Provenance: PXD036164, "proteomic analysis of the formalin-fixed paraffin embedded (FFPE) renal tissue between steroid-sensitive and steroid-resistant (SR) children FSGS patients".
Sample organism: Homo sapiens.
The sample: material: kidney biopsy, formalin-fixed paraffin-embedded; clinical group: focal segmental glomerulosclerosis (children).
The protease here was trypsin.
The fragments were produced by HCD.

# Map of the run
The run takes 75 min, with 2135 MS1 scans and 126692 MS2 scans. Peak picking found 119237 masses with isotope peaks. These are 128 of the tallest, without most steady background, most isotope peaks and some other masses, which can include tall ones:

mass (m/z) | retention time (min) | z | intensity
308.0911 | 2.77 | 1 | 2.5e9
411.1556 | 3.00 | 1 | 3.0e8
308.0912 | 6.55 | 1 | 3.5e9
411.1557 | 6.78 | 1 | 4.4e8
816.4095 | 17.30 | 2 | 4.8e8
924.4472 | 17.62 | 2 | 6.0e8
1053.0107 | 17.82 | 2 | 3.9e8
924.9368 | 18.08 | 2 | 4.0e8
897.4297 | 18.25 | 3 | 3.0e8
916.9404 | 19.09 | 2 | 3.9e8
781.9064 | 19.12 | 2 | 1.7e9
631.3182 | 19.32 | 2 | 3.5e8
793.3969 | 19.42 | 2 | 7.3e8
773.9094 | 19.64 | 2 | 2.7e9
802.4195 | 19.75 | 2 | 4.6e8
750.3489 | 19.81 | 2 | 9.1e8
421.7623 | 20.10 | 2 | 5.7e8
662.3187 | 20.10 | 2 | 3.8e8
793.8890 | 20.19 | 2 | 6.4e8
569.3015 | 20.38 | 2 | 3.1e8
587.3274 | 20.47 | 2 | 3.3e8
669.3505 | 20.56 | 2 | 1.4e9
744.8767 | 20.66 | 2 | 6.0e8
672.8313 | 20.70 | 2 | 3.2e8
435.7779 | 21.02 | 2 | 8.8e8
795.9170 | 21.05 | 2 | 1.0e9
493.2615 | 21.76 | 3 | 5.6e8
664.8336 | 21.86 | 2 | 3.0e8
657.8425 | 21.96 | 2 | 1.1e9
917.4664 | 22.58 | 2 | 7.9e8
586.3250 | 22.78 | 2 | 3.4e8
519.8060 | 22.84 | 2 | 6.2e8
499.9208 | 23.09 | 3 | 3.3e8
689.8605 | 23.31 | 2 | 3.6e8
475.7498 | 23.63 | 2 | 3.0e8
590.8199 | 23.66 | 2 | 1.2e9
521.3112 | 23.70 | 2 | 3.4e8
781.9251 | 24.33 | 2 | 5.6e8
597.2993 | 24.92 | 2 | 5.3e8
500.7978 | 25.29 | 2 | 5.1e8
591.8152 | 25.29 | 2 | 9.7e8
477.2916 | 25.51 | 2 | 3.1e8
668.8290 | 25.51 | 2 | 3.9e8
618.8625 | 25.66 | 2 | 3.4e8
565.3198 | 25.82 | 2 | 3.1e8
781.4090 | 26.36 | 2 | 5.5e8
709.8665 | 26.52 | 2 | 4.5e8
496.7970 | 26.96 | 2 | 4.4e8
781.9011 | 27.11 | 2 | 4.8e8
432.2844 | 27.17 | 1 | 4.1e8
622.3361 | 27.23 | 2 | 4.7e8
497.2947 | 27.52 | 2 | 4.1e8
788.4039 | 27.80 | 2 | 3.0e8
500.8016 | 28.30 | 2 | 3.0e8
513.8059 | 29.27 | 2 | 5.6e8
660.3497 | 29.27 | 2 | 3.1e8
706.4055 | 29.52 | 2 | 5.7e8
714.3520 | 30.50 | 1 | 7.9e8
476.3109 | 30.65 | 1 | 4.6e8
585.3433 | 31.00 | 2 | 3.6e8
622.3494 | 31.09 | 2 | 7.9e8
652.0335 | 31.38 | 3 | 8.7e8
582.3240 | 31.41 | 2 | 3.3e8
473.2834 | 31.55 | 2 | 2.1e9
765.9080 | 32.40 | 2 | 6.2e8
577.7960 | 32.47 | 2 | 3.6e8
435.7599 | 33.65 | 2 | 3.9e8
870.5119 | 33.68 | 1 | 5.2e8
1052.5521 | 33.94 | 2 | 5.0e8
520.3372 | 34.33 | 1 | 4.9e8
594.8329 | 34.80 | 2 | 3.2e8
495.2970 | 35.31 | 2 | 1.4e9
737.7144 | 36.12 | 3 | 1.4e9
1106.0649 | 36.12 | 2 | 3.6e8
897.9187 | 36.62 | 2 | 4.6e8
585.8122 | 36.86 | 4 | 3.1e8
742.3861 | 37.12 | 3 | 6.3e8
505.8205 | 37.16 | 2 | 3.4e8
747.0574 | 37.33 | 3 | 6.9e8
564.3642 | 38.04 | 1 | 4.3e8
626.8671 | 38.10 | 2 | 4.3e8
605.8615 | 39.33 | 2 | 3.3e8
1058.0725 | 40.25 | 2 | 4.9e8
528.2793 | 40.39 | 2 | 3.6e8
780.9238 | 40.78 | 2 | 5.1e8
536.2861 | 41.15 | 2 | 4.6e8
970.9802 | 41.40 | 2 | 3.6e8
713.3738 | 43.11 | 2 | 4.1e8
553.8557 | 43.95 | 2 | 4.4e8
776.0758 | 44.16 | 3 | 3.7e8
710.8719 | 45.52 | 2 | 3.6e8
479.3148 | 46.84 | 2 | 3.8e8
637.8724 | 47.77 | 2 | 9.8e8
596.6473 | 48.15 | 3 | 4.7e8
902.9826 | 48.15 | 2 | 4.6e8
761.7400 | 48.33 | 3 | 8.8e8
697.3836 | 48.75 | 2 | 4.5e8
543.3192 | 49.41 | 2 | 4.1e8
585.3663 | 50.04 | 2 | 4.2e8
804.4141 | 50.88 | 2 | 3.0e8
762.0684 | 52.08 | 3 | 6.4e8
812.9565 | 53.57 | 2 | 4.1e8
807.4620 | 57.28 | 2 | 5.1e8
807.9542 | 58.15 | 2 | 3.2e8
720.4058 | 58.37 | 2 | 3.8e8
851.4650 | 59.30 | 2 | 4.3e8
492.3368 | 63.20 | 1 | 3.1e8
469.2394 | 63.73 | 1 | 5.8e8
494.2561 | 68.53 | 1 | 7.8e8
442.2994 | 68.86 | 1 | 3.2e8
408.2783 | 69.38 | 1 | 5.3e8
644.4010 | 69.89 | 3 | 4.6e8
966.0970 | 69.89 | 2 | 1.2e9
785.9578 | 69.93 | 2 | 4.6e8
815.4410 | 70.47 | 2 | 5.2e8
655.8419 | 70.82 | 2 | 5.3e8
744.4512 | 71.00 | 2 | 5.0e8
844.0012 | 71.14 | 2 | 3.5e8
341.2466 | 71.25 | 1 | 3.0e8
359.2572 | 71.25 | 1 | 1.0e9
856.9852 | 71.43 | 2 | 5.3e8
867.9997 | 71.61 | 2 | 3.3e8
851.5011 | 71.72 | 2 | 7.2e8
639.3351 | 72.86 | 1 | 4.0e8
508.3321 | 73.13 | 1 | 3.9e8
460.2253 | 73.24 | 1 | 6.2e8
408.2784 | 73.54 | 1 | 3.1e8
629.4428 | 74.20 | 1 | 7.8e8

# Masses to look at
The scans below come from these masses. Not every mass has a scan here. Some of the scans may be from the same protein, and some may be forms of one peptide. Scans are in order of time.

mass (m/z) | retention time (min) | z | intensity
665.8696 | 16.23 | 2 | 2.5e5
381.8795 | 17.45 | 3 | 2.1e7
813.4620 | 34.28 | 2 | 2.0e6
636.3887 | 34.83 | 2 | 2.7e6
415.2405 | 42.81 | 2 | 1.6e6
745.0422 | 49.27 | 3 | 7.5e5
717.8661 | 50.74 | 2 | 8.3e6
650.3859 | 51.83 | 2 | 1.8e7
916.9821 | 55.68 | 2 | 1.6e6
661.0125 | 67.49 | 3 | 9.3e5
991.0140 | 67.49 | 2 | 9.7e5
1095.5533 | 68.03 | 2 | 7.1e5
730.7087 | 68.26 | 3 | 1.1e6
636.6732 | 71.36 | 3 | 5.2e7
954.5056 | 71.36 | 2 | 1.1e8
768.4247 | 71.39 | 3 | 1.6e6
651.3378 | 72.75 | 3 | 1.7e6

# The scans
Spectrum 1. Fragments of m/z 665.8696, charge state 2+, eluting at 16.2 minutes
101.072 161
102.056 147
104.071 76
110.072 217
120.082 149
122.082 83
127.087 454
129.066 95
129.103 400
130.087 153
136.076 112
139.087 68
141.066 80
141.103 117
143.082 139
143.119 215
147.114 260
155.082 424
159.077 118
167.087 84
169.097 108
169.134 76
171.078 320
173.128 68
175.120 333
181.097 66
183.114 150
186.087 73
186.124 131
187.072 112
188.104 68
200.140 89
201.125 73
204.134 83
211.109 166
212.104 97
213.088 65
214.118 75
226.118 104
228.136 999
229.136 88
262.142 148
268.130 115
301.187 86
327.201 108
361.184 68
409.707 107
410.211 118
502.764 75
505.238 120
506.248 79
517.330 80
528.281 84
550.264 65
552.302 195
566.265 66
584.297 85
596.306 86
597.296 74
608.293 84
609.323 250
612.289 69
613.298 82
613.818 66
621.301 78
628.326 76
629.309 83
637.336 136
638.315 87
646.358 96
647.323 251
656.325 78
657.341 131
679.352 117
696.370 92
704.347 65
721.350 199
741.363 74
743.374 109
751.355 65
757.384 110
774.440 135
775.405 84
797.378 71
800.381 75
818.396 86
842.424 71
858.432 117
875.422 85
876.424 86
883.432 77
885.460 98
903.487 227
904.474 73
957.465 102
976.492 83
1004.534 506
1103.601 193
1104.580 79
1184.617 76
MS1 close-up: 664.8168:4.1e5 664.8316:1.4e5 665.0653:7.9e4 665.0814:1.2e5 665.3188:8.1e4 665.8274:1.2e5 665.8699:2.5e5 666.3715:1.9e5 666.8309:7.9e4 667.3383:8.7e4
Fragment ions:
- y1+ +K, 147.11
- y2+ +D, 262.14
- y4+ +K[+14.0157]I, 517.33
- y6+ +QE, 774.44
- y7+ +E, 903.49
- y8+ +T, 1004.53
- y8++, 502.76
- y9+ +V, 1103.60
- y9++, 552.30
- y10++ +N, 609.32
- b2+ +LN, 228.14
- b3+ +V, 327.20
- b10+, 1184.62
- y1-H2O+, 129.10
- y1-NH3+, 130.09
- y7-H2O+, 885.46
- b2-NH3+, 211.11
- b7-NH3+, 797.38
- b10-NH3++, 584.30
- a2+, 200.14
- precursor-NH3++, 657.34
- immonium Q, 101.07
- immonium E, 102.06
First choice: LNVTEQEK[+14.0157]IDK, very likely, 85%

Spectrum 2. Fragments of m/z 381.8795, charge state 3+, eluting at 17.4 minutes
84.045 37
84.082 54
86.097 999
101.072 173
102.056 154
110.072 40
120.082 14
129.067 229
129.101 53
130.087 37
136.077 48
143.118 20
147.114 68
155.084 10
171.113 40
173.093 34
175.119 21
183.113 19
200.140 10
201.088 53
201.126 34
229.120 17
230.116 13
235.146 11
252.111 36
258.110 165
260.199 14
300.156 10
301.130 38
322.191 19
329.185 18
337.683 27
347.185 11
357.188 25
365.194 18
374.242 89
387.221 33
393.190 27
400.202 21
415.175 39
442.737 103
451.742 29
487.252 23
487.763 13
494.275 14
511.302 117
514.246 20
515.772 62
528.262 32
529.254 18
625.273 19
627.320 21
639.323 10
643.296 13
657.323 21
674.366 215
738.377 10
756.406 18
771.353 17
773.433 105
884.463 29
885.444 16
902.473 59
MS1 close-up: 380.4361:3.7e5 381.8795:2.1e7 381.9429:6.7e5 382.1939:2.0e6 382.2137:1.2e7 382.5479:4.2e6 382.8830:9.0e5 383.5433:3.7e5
Fragment ions:
- y1+ +K, 147.11
- y2+ +L, 260.20
- y3+ +N, 374.24
- y4+ +H, 511.30
- y5+ +Y, 674.37
- y5++, 337.68
- y6+ +V, 773.43
- y6++, 387.22
- y7+ +E, 902.47
- y7++, 451.74
- y9++ +GA, 515.77
- b2+ +IG, 171.11
- y1-NH3+, 130.09
- y4-NH3+, 494.28
- y6-NH3+, 756.41
- y7-H2O+, 884.46
- y7-NH3+, 885.44
- y7-H2O++, 442.74
- a2+, 143.12
- internal-GA-CO, 101.07
- internal-GA, 129.07
- internal-AE-CO, 173.09
- internal-AE, 201.09
- internal-EV-CO, 201.13
- internal-EV, 229.12
- internal-HN, 252.11
- internal-GAE, 258.11
- internal-AEV, 300.16
- internal-YH, 301.13
- internal-HNL, 365.19
- internal-VYH, 400.20
- internal-YHN, 415.18
- internal-VYHN, 514.25
- internal-YHNL, 528.26
- immonium E-H2O, 84.05
- immonium K-NH3, 84.08
- immonium L/I, 86.10
- immonium E, 102.06
- immonium H, 110.07
- immonium Y, 136.08
First choice: IGAEVYHNLK, near certain, 99%

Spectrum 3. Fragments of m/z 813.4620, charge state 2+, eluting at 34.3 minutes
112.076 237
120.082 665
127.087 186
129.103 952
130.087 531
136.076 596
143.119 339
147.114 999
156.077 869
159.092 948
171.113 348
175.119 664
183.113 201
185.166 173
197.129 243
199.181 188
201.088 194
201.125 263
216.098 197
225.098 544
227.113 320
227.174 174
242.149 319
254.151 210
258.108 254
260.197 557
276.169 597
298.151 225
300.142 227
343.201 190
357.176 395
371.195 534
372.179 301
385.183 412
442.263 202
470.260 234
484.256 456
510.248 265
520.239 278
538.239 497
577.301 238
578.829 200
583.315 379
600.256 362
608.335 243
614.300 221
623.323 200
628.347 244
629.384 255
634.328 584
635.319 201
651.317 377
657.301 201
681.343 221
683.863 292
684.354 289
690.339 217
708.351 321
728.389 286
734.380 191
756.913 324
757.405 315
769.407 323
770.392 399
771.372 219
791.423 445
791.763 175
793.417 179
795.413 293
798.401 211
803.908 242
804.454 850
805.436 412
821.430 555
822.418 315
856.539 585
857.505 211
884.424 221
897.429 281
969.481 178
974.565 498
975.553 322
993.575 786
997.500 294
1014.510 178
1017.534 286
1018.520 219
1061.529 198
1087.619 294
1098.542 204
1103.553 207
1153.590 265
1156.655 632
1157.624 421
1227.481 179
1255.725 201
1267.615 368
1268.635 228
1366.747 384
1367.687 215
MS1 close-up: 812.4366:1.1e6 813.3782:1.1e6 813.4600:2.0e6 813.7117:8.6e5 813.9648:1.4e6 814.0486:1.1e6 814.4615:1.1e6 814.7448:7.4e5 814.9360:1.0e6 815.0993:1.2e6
Relative to scan 2, the neutral mass is about 482.29 Da heavier. Recurring here: scan 2's b2+, y1+ and y2+. Moved by the same mass, divided by the ion's charge: scan 2's y3+ to 856.54 (y7+ here), y4+ to 993.58 (y8+ here), y5+ to 1156.66 (y9+ here), y5++ to 578.83 (y9++ here), y6+ to 1255.73 (y10+ here).
Fragment ions:
- y1+ +K, 147.11
- y2+ +I, 260.20
- y7+, 856.54
- y8+ +H, 993.58
- y9+ +Y, 1156.66
- y9++, 578.83
- y10+ +V, 1255.73
- y12++ +AE, 728.39
- y13++ +G, 756.91
- b2+ +IG, 171.11
- b3+ +A, 242.15
- b4+ +E, 371.20
- b5+ +V, 470.26
- b7+ +YH, 770.39
- b8+ +N, 884.42
- b9+ +L, 997.50
- b10+ +K[+27.9949], 1153.59
- b10++, 577.30
- b11++ +N, 634.33
- b12++ +V, 683.86
- y1-H2O+, 129.10
- y1-NH3+, 130.09
- y11-H2O+, 1366.75
- a2+, 143.12
- a4+, 343.20
- precursor-H2O++, 804.45
- internal-GAE, 258.11
- internal-GAEV, 357.18
- immonium Y, 136.08
First choice: IGAEVYHNLK[+27.9949]NVIK, very likely, 90%

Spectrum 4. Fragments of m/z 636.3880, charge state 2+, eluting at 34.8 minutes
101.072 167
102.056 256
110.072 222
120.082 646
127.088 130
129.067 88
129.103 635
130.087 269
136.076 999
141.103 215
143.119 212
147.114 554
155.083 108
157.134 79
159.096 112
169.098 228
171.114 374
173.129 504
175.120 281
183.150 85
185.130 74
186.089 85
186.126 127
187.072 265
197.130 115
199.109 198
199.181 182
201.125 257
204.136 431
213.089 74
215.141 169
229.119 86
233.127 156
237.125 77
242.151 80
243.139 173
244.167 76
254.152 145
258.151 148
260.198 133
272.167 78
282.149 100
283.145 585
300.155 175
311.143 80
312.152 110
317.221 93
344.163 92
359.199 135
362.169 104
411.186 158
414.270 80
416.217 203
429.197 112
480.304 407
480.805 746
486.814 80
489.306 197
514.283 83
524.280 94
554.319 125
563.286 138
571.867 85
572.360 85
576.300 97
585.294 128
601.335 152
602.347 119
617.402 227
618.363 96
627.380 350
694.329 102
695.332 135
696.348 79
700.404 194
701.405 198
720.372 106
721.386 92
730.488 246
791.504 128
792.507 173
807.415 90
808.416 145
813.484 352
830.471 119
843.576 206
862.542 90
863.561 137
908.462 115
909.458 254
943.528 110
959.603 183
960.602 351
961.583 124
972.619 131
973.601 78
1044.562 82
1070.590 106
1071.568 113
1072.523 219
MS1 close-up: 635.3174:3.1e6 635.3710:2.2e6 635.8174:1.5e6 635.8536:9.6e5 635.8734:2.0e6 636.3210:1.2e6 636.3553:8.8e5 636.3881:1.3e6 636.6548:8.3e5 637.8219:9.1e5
Fragment ions:
- y1+ +K, 147.11
- y2+ +G, 204.14
- y3+ +I, 317.22
- y5+ +TA, 489.31
- y6+ +K, 617.40
- y7+ +L, 730.49
- y8+ +L, 843.58
- y9+ +E, 972.62
- y9++, 486.81
- y11++ +GL, 571.87
- b2+ +EG, 187.07
- b3+ +L, 300.16
- b4+ +E, 429.20
- y1-H2O+, 129.10
- y1-NH3+, 130.09
- y2-H2O+, 186.13
- b3-H2O+, 282.15
- b4-H2O+, 411.19
- b5-H2O+, 524.28
- a1+, 102.06
- precursor-H2O++, 627.38
- internal-AIG, 242.15
First choice: EGLELLKTAIGK, near certain, 99%
Probable co-eluting peptide: TPYTIMFGPDK, 2+, precursor 635.32. Ions: b2+ 199.11, y4+ 416.22, y5+ 563.29, y6+ 694.33, y7+ 807.42, y8+ 908.46

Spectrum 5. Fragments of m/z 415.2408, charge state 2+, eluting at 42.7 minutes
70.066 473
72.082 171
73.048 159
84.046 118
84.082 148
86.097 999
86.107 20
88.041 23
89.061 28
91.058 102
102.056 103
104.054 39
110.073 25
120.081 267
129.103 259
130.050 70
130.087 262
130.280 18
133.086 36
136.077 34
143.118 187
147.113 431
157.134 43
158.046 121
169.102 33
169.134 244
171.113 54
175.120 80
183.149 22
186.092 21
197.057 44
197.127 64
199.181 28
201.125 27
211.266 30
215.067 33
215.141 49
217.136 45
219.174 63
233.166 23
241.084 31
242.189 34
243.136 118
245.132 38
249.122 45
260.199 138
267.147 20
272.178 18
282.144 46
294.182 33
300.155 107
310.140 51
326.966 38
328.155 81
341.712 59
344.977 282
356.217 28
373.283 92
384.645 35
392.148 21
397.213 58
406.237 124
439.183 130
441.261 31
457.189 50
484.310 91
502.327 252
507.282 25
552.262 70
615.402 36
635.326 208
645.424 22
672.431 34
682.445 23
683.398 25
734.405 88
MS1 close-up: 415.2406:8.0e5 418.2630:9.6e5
Fragment ions:
- y1+ +K, 147.11
- y2+ +L, 260.20
- y3+ +L, 373.28
- y4+ +E, 502.33
- y5+ +L, 615.40
- y6+ +G, 672.43
- b1+ +[+27.9949]-E, 158.05
- b2+ +G, 215.07
- b3+ +L, 328.16
- b4+ +E, 457.19
- y1-H2O+, 129.10
- y1-NH3+, 130.09
- y2-H2O+, 242.19
- y4-H2O+, 484.31
- b2-H2O+, 197.06
- b3-H2O+, 310.14
- b4-H2O+, 439.18
- b5-H2O+, 552.26
- a1+, 130.05
- a3+, 300.16
- precursor-H2O++, 406.24
- internal-GL-CO, 143.12
- internal-GL, 171.11
- internal-LE-CO, 215.14
- internal-LE, 243.14
- internal-LEL, 356.22
- immonium E-H2O, 84.05
- immonium K-NH3, 84.08
- immonium L/I, 86.10
- immonium E, 102.06
First choice: [+27.9949]-EGLELLK, likely, 80%

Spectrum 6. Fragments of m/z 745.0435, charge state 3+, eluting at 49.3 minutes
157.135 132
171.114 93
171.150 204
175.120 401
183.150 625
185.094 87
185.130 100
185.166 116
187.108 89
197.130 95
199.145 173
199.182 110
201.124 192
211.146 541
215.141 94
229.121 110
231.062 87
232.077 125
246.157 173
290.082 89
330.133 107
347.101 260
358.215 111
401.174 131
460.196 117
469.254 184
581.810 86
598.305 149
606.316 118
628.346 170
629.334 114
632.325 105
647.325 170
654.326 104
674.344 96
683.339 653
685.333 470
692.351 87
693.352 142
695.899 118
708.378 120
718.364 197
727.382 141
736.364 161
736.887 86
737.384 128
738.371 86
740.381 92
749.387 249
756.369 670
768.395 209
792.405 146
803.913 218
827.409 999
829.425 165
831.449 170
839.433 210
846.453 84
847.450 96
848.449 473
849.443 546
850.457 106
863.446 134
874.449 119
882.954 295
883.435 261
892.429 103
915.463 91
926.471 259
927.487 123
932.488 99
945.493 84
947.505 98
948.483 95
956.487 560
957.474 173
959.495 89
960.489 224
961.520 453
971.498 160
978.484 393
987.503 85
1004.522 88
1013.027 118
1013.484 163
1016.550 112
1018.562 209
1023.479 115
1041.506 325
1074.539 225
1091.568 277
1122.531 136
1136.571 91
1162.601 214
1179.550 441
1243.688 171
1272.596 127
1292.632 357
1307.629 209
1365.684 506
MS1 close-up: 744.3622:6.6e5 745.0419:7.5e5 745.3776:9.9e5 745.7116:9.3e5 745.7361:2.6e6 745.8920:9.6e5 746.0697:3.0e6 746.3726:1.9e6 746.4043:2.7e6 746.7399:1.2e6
Fragment ions:
- y1+ +R, 175.12
- y3+ +FF, 469.25
- y4+ +E, 598.31
- y5+ +S, 685.33
- y6+ +A, 756.37
- y7+ +A, 827.41
- y8+ +V, 926.47
- y9+ +D, 1041.51
- y15++, 863.45
- y17++ +TD, 971.50
- b9+, 1004.52
- b12+ +GMD, 1307.63
- b12++, 654.33
- y6-H2O+, 738.37
- y9-H2O+, 1023.48
- b9-NH3+, 987.50
First choice: AGYTDK[+57.0215]VVIGMDVAASEFFR, toss-up, 40%; [+57.0215]-AGYTDKVVIGMDVAASEFFR, long shot, 15%; AGYTD[+57.0215]KVVIGMDVAASEFFR, long shot, 10%

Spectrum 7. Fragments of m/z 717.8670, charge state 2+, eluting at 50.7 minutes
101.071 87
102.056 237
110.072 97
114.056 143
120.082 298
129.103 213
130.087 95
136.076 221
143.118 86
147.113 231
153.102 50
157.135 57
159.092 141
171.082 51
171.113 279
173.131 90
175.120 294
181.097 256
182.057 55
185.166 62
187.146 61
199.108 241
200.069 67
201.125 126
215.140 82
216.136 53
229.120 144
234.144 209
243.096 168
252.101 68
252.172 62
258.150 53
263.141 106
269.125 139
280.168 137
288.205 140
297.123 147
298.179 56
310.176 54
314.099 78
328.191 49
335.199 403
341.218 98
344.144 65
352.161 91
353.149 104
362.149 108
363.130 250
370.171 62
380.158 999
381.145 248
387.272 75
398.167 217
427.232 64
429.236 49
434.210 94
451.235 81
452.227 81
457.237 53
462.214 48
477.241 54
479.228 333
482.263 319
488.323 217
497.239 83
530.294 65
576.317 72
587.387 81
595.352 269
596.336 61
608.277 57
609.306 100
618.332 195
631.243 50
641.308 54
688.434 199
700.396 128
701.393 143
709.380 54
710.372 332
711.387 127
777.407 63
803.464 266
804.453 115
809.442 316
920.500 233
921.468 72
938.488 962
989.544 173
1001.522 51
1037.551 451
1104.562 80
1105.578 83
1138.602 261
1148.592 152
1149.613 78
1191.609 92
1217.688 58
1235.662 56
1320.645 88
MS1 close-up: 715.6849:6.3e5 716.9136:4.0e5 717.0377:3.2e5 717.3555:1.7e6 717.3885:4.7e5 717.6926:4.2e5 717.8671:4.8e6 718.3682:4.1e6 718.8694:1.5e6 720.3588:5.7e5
Fragment ions:
- y1+ +K, 147.11
- y2+ +S, 234.14
- y3+ +T, 335.20
- y4+ +F, 482.26
- y5+ +L, 595.35
- y6+ +D, 710.37
- y7+ +V, 809.44
- y8+ +E, 938.49
- y9+ +V, 1037.55
- y10+ +T, 1138.60
- y11+ +P, 1235.66
- y11++, 618.33
- b2+ +[+27.9949]-GN, 200.07
- b3+ +P, 297.12
- b4+ +T, 398.17
- b5+ +V, 497.24
- y1-H2O+, 129.10
- y1-NH3+, 130.09
- y2-H2O+, 216.14
- y8-NH3+, 921.47
- b2-H2O+, 182.06
- b4-H2O+, 380.16
- b4-NH3+, 381.15
- b5-H2O+, 479.23
- b6-H2O+, 608.28
- a3+, 269.13
- a4+, 370.17
- internal-PT-CO, 171.11
- internal-TV-CO, 173.13
- internal-PT-H2O, 181.10
- internal-PT, 199.11
- internal-TV, 201.13
- internal-VE, 229.12
- internal-PTV-H2O, 280.17
- internal-PTV, 298.18
- internal-VEV-H2O, 310.18
- internal-VEV, 328.19
- internal-EVD, 344.14
- internal-TVEV, 429.24
- immonium E, 102.06
- immonium F, 120.08
First choice: [+27.9949]-GNPTVEVDLFTSK, very likely, 90%

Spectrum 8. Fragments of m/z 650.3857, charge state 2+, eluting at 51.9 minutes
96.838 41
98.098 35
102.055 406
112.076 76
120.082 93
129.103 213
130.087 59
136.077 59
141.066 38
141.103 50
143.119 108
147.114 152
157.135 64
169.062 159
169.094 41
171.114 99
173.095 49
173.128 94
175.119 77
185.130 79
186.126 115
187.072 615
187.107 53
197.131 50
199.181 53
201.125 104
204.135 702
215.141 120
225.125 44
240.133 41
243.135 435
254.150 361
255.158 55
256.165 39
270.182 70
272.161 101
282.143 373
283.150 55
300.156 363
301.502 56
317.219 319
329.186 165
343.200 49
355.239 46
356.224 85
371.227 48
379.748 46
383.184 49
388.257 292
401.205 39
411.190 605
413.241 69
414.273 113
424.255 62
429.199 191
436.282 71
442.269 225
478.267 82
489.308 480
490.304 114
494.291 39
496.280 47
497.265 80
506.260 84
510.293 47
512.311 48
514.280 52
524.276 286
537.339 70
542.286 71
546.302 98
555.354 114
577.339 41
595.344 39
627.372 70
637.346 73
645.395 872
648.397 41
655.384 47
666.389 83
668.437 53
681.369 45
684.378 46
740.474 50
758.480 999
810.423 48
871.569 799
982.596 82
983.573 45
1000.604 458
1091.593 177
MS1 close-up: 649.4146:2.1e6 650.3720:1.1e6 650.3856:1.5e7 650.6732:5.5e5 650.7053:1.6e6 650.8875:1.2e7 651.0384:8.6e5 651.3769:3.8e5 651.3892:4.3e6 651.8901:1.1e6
Relative to scan 4, the neutral mass is about 28.00 Da heavier. Recurring here: that scan's b2+, b3+, b4+, y1+, y2+, y3+ and y5+. Shifted by that mass: scan 4's y6+ to 645.40, y7+ to 758.48, y8+ to 871.57, y9+ to 1000.60.
Fragment ions:
- y1+ +K, 147.11
- y2+ +G, 204.14
- y3+ +I, 317.22
- y4+ +A, 388.26
- y5+ +T, 489.31
- y6+ +K[+27.9949], 645.40
- y7+ +L, 758.48
- y7++, 379.75
- y8+ +L, 871.57
- y8++, 436.28
- y9+ +E, 1000.60
- b2+ +EG, 187.07
- b3+ +L, 300.16
- b4+ +E, 429.20
- b5+ +L, 542.29
- y1-H2O+, 129.10
- y1-NH3+, 130.09
- y2-H2O+, 186.13
- y2-NH3+, 187.11
- y4-NH3+, 371.23
- y7-H2O+, 740.47
- y9-H2O+, 982.60
- y9-NH3+, 983.57
- y11-NH3++, 577.34
- b2-H2O+, 169.06
- b3-H2O+, 282.14
- b4-H2O+, 411.19
- b5-H2O+, 524.28
- a1+, 102.06
- a3+, 272.16
- a4+, 401.21
- internal-GL-CO, 143.12
- internal-AI-CO, 157.14
- internal-GL, 171.11
- internal-TA, 173.10
- internal-AI, 185.13
- internal-LE-CO, 215.14
- internal-LE-H2O, 225.13
- internal-LE, 243.14
- internal-LK[+27.9949], 270.18
- internal-K[+27.9949]TA, 329.19
- internal-TAIG, 343.20
- internal-GLEL, 413.24
- internal-LK[+27.9949]TA, 442.27
- internal-ELLK[+27.9949], 512.31
First choice: EGLELLK[+27.9949]TAIGK, very likely, 90%

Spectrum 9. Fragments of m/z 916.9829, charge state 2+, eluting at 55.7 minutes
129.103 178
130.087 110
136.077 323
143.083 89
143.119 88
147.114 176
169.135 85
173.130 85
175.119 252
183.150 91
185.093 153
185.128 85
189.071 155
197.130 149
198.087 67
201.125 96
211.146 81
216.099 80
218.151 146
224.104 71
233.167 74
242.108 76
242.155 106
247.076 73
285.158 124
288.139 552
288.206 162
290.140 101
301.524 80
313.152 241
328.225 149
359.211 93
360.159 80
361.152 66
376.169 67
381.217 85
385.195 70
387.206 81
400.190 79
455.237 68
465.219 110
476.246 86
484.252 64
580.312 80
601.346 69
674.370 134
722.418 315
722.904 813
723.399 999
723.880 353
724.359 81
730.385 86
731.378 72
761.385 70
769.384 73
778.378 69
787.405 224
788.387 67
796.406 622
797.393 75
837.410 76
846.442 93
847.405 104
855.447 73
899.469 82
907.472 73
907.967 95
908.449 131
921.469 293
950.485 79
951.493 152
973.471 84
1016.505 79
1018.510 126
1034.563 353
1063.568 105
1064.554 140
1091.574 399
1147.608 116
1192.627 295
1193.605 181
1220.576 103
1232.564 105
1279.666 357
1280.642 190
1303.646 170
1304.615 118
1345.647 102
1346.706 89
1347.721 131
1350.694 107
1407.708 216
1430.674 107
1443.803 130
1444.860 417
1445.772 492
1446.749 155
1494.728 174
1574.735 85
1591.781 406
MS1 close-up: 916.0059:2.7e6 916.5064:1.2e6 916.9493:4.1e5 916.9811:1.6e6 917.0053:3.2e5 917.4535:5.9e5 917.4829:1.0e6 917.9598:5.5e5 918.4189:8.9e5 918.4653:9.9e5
Fragment ions: none
First choice: unidentified

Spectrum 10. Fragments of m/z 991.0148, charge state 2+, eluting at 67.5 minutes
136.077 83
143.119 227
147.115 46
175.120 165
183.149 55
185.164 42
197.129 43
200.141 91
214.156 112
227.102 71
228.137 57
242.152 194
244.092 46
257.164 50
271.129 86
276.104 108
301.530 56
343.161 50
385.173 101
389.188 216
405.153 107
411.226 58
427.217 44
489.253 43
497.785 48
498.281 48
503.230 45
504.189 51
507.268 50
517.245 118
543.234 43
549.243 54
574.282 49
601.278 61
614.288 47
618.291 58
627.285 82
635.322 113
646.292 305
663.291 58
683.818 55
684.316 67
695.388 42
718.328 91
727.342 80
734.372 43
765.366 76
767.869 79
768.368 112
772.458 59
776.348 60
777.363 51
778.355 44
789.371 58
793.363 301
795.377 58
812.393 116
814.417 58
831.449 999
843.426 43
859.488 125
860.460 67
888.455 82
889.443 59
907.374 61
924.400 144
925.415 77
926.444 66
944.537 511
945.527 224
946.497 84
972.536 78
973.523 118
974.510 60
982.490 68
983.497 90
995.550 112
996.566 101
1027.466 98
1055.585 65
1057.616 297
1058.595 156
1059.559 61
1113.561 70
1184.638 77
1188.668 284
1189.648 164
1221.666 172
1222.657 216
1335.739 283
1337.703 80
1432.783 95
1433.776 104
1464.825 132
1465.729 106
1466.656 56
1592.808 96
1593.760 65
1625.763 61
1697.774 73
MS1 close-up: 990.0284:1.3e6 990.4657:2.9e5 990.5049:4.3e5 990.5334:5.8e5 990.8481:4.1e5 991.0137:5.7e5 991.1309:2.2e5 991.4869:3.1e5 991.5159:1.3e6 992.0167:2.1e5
Fragment ions:
- y1+ +R, 175.12
- y4+ +ANF, 507.27
- y6+ +GA, 635.32
- y8+ +PV, 831.45
- y9+ +L, 944.54
- y10+ +I, 1057.62
- y11+ +M, 1188.67
- y12+ +F, 1335.74
- y14+ +QE, 1592.81
- b2+ +[+57.0215]-LA, 242.15
- b3+ +M[+15.9949], 389.19
- b4+ +Q, 517.25
- b5+ +E, 646.29
- b6+ +F, 793.36
- b7+ +M, 924.40
- y6-NH3+, 618.29
- y8-NH3+, 814.42
- b6-NH3+, 776.35
- b7-NH3+, 907.37
- a1+, 143.12
- a2+, 214.16
- a4+, 489.25
- a6+, 765.37
- precursor-NH3++, 982.49
- internal-PV, 197.13
- internal-VGA, 228.14
- internal-M[+15.9949]Q, 276.10
First choice: [+57.0215]-LAM[+15.9949]QEFMILPVGAANFR, likely, 70%

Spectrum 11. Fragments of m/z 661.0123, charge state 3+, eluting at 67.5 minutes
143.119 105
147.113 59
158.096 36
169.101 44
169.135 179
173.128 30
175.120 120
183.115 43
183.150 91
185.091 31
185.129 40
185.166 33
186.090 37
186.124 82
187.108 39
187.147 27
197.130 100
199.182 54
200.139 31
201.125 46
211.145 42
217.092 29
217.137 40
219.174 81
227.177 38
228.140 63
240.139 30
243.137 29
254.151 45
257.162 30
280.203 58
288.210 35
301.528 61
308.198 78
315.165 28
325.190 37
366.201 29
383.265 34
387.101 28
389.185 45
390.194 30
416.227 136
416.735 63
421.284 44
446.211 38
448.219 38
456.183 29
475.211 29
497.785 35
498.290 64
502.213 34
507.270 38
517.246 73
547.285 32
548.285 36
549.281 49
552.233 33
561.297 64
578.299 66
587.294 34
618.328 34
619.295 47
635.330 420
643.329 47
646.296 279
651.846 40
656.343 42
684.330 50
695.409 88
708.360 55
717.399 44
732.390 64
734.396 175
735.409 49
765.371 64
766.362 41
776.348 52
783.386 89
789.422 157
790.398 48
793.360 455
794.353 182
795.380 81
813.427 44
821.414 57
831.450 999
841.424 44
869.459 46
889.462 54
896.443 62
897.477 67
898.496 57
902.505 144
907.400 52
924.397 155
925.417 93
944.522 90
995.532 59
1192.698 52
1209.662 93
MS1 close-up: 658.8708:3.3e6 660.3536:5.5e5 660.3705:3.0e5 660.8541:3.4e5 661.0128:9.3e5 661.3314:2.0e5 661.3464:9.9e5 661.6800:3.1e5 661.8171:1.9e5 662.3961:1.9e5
Fragment ions:
- y1+ +R, 175.12
- y4+ +ANF, 507.27
- y5+ +A, 578.30
- y6+ +G, 635.33
- y7+ +V, 734.40
- y8+ +P, 831.45
- y8++, 416.23
- y9+ +L, 944.52
- b3+ +[+57.0215]-LAM[+15.9949], 389.19
- b4+ +Q, 517.25
- b5+ +E, 646.30
- b6+ +F, 793.36
- b7+ +M, 924.40
- b3-CH4SO+, 325.19
- a1+, 143.12
- internal-PV-CO, 169.14
- internal-LP-CO, 183.15
- internal-PV, 197.13
- internal-IL-CO, 199.18
- internal-LP, 211.15
- internal-IL, 227.18
- internal-PVG, 254.15
First choice: [+57.0215]-LAM[+15.9949]QEFMILPVGAANFR, likely, 75%

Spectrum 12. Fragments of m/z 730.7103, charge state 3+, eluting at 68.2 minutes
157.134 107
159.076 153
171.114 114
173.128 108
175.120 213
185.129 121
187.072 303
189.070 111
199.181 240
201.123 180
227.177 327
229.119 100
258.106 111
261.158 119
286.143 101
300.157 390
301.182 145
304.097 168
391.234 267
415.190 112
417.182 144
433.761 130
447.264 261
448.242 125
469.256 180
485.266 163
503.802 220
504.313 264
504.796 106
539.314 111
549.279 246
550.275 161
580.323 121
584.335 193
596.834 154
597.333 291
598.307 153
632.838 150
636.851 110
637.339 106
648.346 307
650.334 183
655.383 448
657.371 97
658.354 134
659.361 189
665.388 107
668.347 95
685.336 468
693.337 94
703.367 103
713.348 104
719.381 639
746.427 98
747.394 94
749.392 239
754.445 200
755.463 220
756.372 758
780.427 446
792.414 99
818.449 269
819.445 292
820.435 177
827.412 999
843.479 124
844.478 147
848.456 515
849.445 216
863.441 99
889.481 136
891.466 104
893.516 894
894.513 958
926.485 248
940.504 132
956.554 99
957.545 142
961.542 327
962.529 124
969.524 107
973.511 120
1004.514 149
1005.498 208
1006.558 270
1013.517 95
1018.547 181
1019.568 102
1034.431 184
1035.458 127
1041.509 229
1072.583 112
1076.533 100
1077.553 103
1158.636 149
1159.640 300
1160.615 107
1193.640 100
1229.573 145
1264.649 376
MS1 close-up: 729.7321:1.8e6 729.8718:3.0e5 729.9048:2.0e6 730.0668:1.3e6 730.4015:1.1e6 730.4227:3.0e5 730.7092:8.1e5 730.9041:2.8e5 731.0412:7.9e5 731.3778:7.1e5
Fragment ions: none
First choice: unassigned

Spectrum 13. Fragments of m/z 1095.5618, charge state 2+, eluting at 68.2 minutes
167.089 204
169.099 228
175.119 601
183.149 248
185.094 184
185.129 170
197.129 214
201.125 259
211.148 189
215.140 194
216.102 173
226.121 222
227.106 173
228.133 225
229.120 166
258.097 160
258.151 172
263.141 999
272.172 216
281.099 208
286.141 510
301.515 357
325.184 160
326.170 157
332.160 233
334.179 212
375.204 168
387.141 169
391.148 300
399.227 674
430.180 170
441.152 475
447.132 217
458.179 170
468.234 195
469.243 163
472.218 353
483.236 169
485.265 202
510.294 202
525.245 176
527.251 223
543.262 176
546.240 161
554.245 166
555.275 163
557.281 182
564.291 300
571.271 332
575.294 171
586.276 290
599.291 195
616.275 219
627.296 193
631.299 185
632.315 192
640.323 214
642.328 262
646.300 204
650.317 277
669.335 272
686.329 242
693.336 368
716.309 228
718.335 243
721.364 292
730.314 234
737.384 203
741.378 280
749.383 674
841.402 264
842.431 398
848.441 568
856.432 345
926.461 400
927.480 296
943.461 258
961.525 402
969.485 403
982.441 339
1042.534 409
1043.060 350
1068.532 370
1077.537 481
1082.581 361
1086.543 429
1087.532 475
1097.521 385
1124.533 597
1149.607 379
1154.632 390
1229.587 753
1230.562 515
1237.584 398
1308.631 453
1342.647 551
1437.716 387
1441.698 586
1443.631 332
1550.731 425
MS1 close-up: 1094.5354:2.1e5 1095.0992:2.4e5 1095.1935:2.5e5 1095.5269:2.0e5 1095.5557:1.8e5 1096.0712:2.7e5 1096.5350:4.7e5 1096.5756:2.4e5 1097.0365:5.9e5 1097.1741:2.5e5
Fragment ions: none
First choice: no reliable match

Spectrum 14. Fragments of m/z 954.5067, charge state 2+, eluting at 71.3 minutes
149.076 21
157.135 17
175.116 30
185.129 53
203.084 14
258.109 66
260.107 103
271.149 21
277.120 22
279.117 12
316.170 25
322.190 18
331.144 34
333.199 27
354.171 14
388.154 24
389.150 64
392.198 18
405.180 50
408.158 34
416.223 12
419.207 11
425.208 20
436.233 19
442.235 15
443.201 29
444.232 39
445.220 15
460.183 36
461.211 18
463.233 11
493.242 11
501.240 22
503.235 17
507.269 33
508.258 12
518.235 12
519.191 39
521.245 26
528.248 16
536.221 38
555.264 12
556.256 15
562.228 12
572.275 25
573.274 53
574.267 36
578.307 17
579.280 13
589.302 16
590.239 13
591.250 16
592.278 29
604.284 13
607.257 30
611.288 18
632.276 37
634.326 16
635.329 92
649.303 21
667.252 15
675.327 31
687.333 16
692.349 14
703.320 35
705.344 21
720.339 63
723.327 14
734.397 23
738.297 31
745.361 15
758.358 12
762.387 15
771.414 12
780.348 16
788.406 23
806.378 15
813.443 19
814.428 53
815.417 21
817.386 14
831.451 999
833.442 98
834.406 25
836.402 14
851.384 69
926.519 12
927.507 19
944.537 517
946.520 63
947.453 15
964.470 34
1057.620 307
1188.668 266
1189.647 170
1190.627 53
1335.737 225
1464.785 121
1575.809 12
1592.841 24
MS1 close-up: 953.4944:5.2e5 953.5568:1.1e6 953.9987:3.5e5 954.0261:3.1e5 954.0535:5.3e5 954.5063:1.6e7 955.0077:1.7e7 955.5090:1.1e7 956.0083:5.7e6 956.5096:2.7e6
Fragment ions:
- y1+ +R, 175.12
- y2+ +F, 322.19
- y3+ +N, 436.23
- y4+ +A, 507.27
- y5+ +A, 578.31
- y6+ +G, 635.33
- y7+ +V, 734.40
- y8+ +P, 831.45
- y9+ +L, 944.54
- y10+ +I, 1057.62
- y11+ +M, 1188.67
- y12+ +F, 1335.74
- y13+ +E, 1464.79
- y14+ +Q, 1592.84
- b2+ +LA, 185.13
- b3+ +M, 316.17
- b4+ +Q, 444.23
- b5+ +E, 573.27
- b6+ +F, 720.34
- b7+ +M, 851.38
- b8+ +I, 964.47
- y3-NH3+, 419.21
- y8-NH3+, 814.43
- y9-NH3+, 927.51
- y14-NH3+, 1575.81
- y14-NH3++, 788.41
- b5-H2O+, 555.26
- b6-NH3+, 703.32
- b8-NH3+, 947.45
- a2+, 157.14
- a6+, 692.35
- internal-AM, 203.08
- internal-QE, 258.11
- internal-MQ, 260.11
- internal-EF, 277.12
- internal-FM, 279.12
- internal-AMQ, 331.14
- internal-MQE, 389.15
- internal-QEF, 405.18
- internal-EFM, 408.16
- internal-EFMI, 521.25
- internal-MQEF, 536.22
First choice: LAMQEFMILPVGAANFR, near certain, 99%

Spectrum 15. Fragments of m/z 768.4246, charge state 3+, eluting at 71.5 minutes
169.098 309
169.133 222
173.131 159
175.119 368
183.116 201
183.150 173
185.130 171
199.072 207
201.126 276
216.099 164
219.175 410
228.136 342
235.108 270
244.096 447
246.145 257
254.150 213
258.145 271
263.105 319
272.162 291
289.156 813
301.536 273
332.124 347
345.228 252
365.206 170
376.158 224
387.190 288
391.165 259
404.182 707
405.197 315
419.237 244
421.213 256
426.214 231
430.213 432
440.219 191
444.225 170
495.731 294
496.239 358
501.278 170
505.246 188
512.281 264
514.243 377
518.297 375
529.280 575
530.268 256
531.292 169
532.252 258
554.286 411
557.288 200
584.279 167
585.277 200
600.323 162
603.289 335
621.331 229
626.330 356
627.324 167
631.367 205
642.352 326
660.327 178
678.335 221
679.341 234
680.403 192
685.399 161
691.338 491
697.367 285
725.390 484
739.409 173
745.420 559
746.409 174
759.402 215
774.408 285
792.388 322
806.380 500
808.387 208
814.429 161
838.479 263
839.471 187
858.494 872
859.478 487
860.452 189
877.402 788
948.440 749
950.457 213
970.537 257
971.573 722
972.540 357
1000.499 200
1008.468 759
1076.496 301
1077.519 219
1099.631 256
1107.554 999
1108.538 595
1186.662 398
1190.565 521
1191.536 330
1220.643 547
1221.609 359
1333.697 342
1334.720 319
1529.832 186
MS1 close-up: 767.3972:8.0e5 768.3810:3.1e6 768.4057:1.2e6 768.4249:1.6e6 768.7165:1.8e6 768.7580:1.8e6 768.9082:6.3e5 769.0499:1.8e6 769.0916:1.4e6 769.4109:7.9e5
Fragment ions:
- y2+ +IN, 246.15
- y7+, 774.41
- y9+ +PV, 970.54
- b6+, 621.33
- b8+ +GN, 792.39
- b9++ +S, 440.22
- b10+ +E, 1008.47
- b11+ +V, 1107.55
- b11++, 554.29
- b12+ +I, 1220.64
- b13+ +L, 1333.70
- b15+ +PV, 1529.83
- y2-H2O+, 228.14
- y6-NH3+, 660.33
- b10-H2O++, 495.73
First choice: HIADLAGNSEVILPVPAFNVIN, likely, 80%

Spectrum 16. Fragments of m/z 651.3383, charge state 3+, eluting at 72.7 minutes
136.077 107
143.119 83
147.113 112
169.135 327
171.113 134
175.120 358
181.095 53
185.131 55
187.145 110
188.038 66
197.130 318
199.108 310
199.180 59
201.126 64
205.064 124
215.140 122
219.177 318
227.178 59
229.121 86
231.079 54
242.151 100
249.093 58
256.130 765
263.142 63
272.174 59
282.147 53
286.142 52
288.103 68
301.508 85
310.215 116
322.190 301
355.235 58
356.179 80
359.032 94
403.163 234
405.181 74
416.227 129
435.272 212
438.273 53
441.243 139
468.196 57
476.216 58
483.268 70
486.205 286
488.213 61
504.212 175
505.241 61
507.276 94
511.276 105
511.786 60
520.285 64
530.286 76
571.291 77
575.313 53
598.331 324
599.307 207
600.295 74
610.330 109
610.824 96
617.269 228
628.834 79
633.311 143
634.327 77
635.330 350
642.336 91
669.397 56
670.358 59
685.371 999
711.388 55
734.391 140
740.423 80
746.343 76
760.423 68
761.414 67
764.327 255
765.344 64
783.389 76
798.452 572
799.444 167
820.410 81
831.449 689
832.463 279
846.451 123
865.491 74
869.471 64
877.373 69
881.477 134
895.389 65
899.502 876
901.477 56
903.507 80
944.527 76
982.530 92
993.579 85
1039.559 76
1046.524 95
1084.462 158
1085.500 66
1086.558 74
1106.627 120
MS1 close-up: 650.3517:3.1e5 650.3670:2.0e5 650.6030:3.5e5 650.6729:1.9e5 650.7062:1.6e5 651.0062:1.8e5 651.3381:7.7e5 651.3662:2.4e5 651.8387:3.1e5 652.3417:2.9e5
Compared with scan 14, the neutral mass is about 43.99 Da heavier. Shared peaks include scan 14's y1+, y2+, y4+, y6+, y7+, y8+ and y9+. Shifted by that mass: that scan's b5+ to 617.27, b6+ to 764.33.
Fragment ions:
- y1+ +R, 175.12
- y2+ +F, 322.19
- y4+ +AN, 507.28
- y6+ +GA, 635.33
- y7+ +V, 734.39
- y8+ +P, 831.45
- y8++, 416.23
- y9+ +L, 944.53
- b4+, 488.21
- b5+ +E, 617.27
- b6+ +F, 764.33
- b7-H2O+, 877.37
- a2+, 185.13
First choice: [+27.9949]-LAM[+15.9949]QEFMILPVGAANFR, likely, 80%

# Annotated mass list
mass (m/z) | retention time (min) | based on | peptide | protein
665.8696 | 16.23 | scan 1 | LNVTEQEK[+14.0157]IDK | ENO1
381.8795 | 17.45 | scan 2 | IGAEVYHNLK | ENO1
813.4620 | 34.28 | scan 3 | IGAEVYHNLK[+27.9949]NVIK | ENO1
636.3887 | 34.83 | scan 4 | EGLELLKTAIGK | ENO1
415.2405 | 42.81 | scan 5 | [+27.9949]-EGLELLK (uncertain) | ENO1 (or a close relative), if the peptide is right
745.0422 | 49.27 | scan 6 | AGYTDK[+57.0215]VVIGMDVAASEFFR (only a guess) | ENO1, if the peptide is right
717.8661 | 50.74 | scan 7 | [+27.9949]-GNPTVEVDLFTSK | ENO1
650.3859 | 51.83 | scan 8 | EGLELLK[+27.9949]TAIGK | ENO1
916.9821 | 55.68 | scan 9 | not assigned | -
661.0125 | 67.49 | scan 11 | [+57.0215]-LAM[+15.9949]QEFMILPVGAANFR (uncertain) | ENO1, if the peptide is right
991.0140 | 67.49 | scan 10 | [+57.0215]-LAM[+15.9949]QEFMILPVGAANFR (uncertain) | ENO1, if the peptide is right
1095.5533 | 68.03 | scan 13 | not assigned | -
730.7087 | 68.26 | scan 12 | not assigned | -
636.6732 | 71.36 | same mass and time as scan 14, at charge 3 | LAMQEFMILPVGAANFR | ENO1
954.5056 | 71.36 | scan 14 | LAMQEFMILPVGAANFR | ENO1
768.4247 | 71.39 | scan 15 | HIADLAGNSEVILPVPAFNVIN (uncertain) | ENO1, if the peptide is right
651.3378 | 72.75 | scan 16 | [+27.9949]-LAM[+15.9949]QEFMILPVGAANFR (uncertain) | ENO1, if the peptide is right

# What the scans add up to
- Scans 1, 2, 3, 4, 7, 8 and 14: 6 peptides of Alpha-enolase (ENO1, P06733). These scans cover residues 16-28, 82-92, 163-179, 184-197 and 222-233 of its 434 residues. Scans 5, 6, 10, 11, 15 and 16 may belong here too.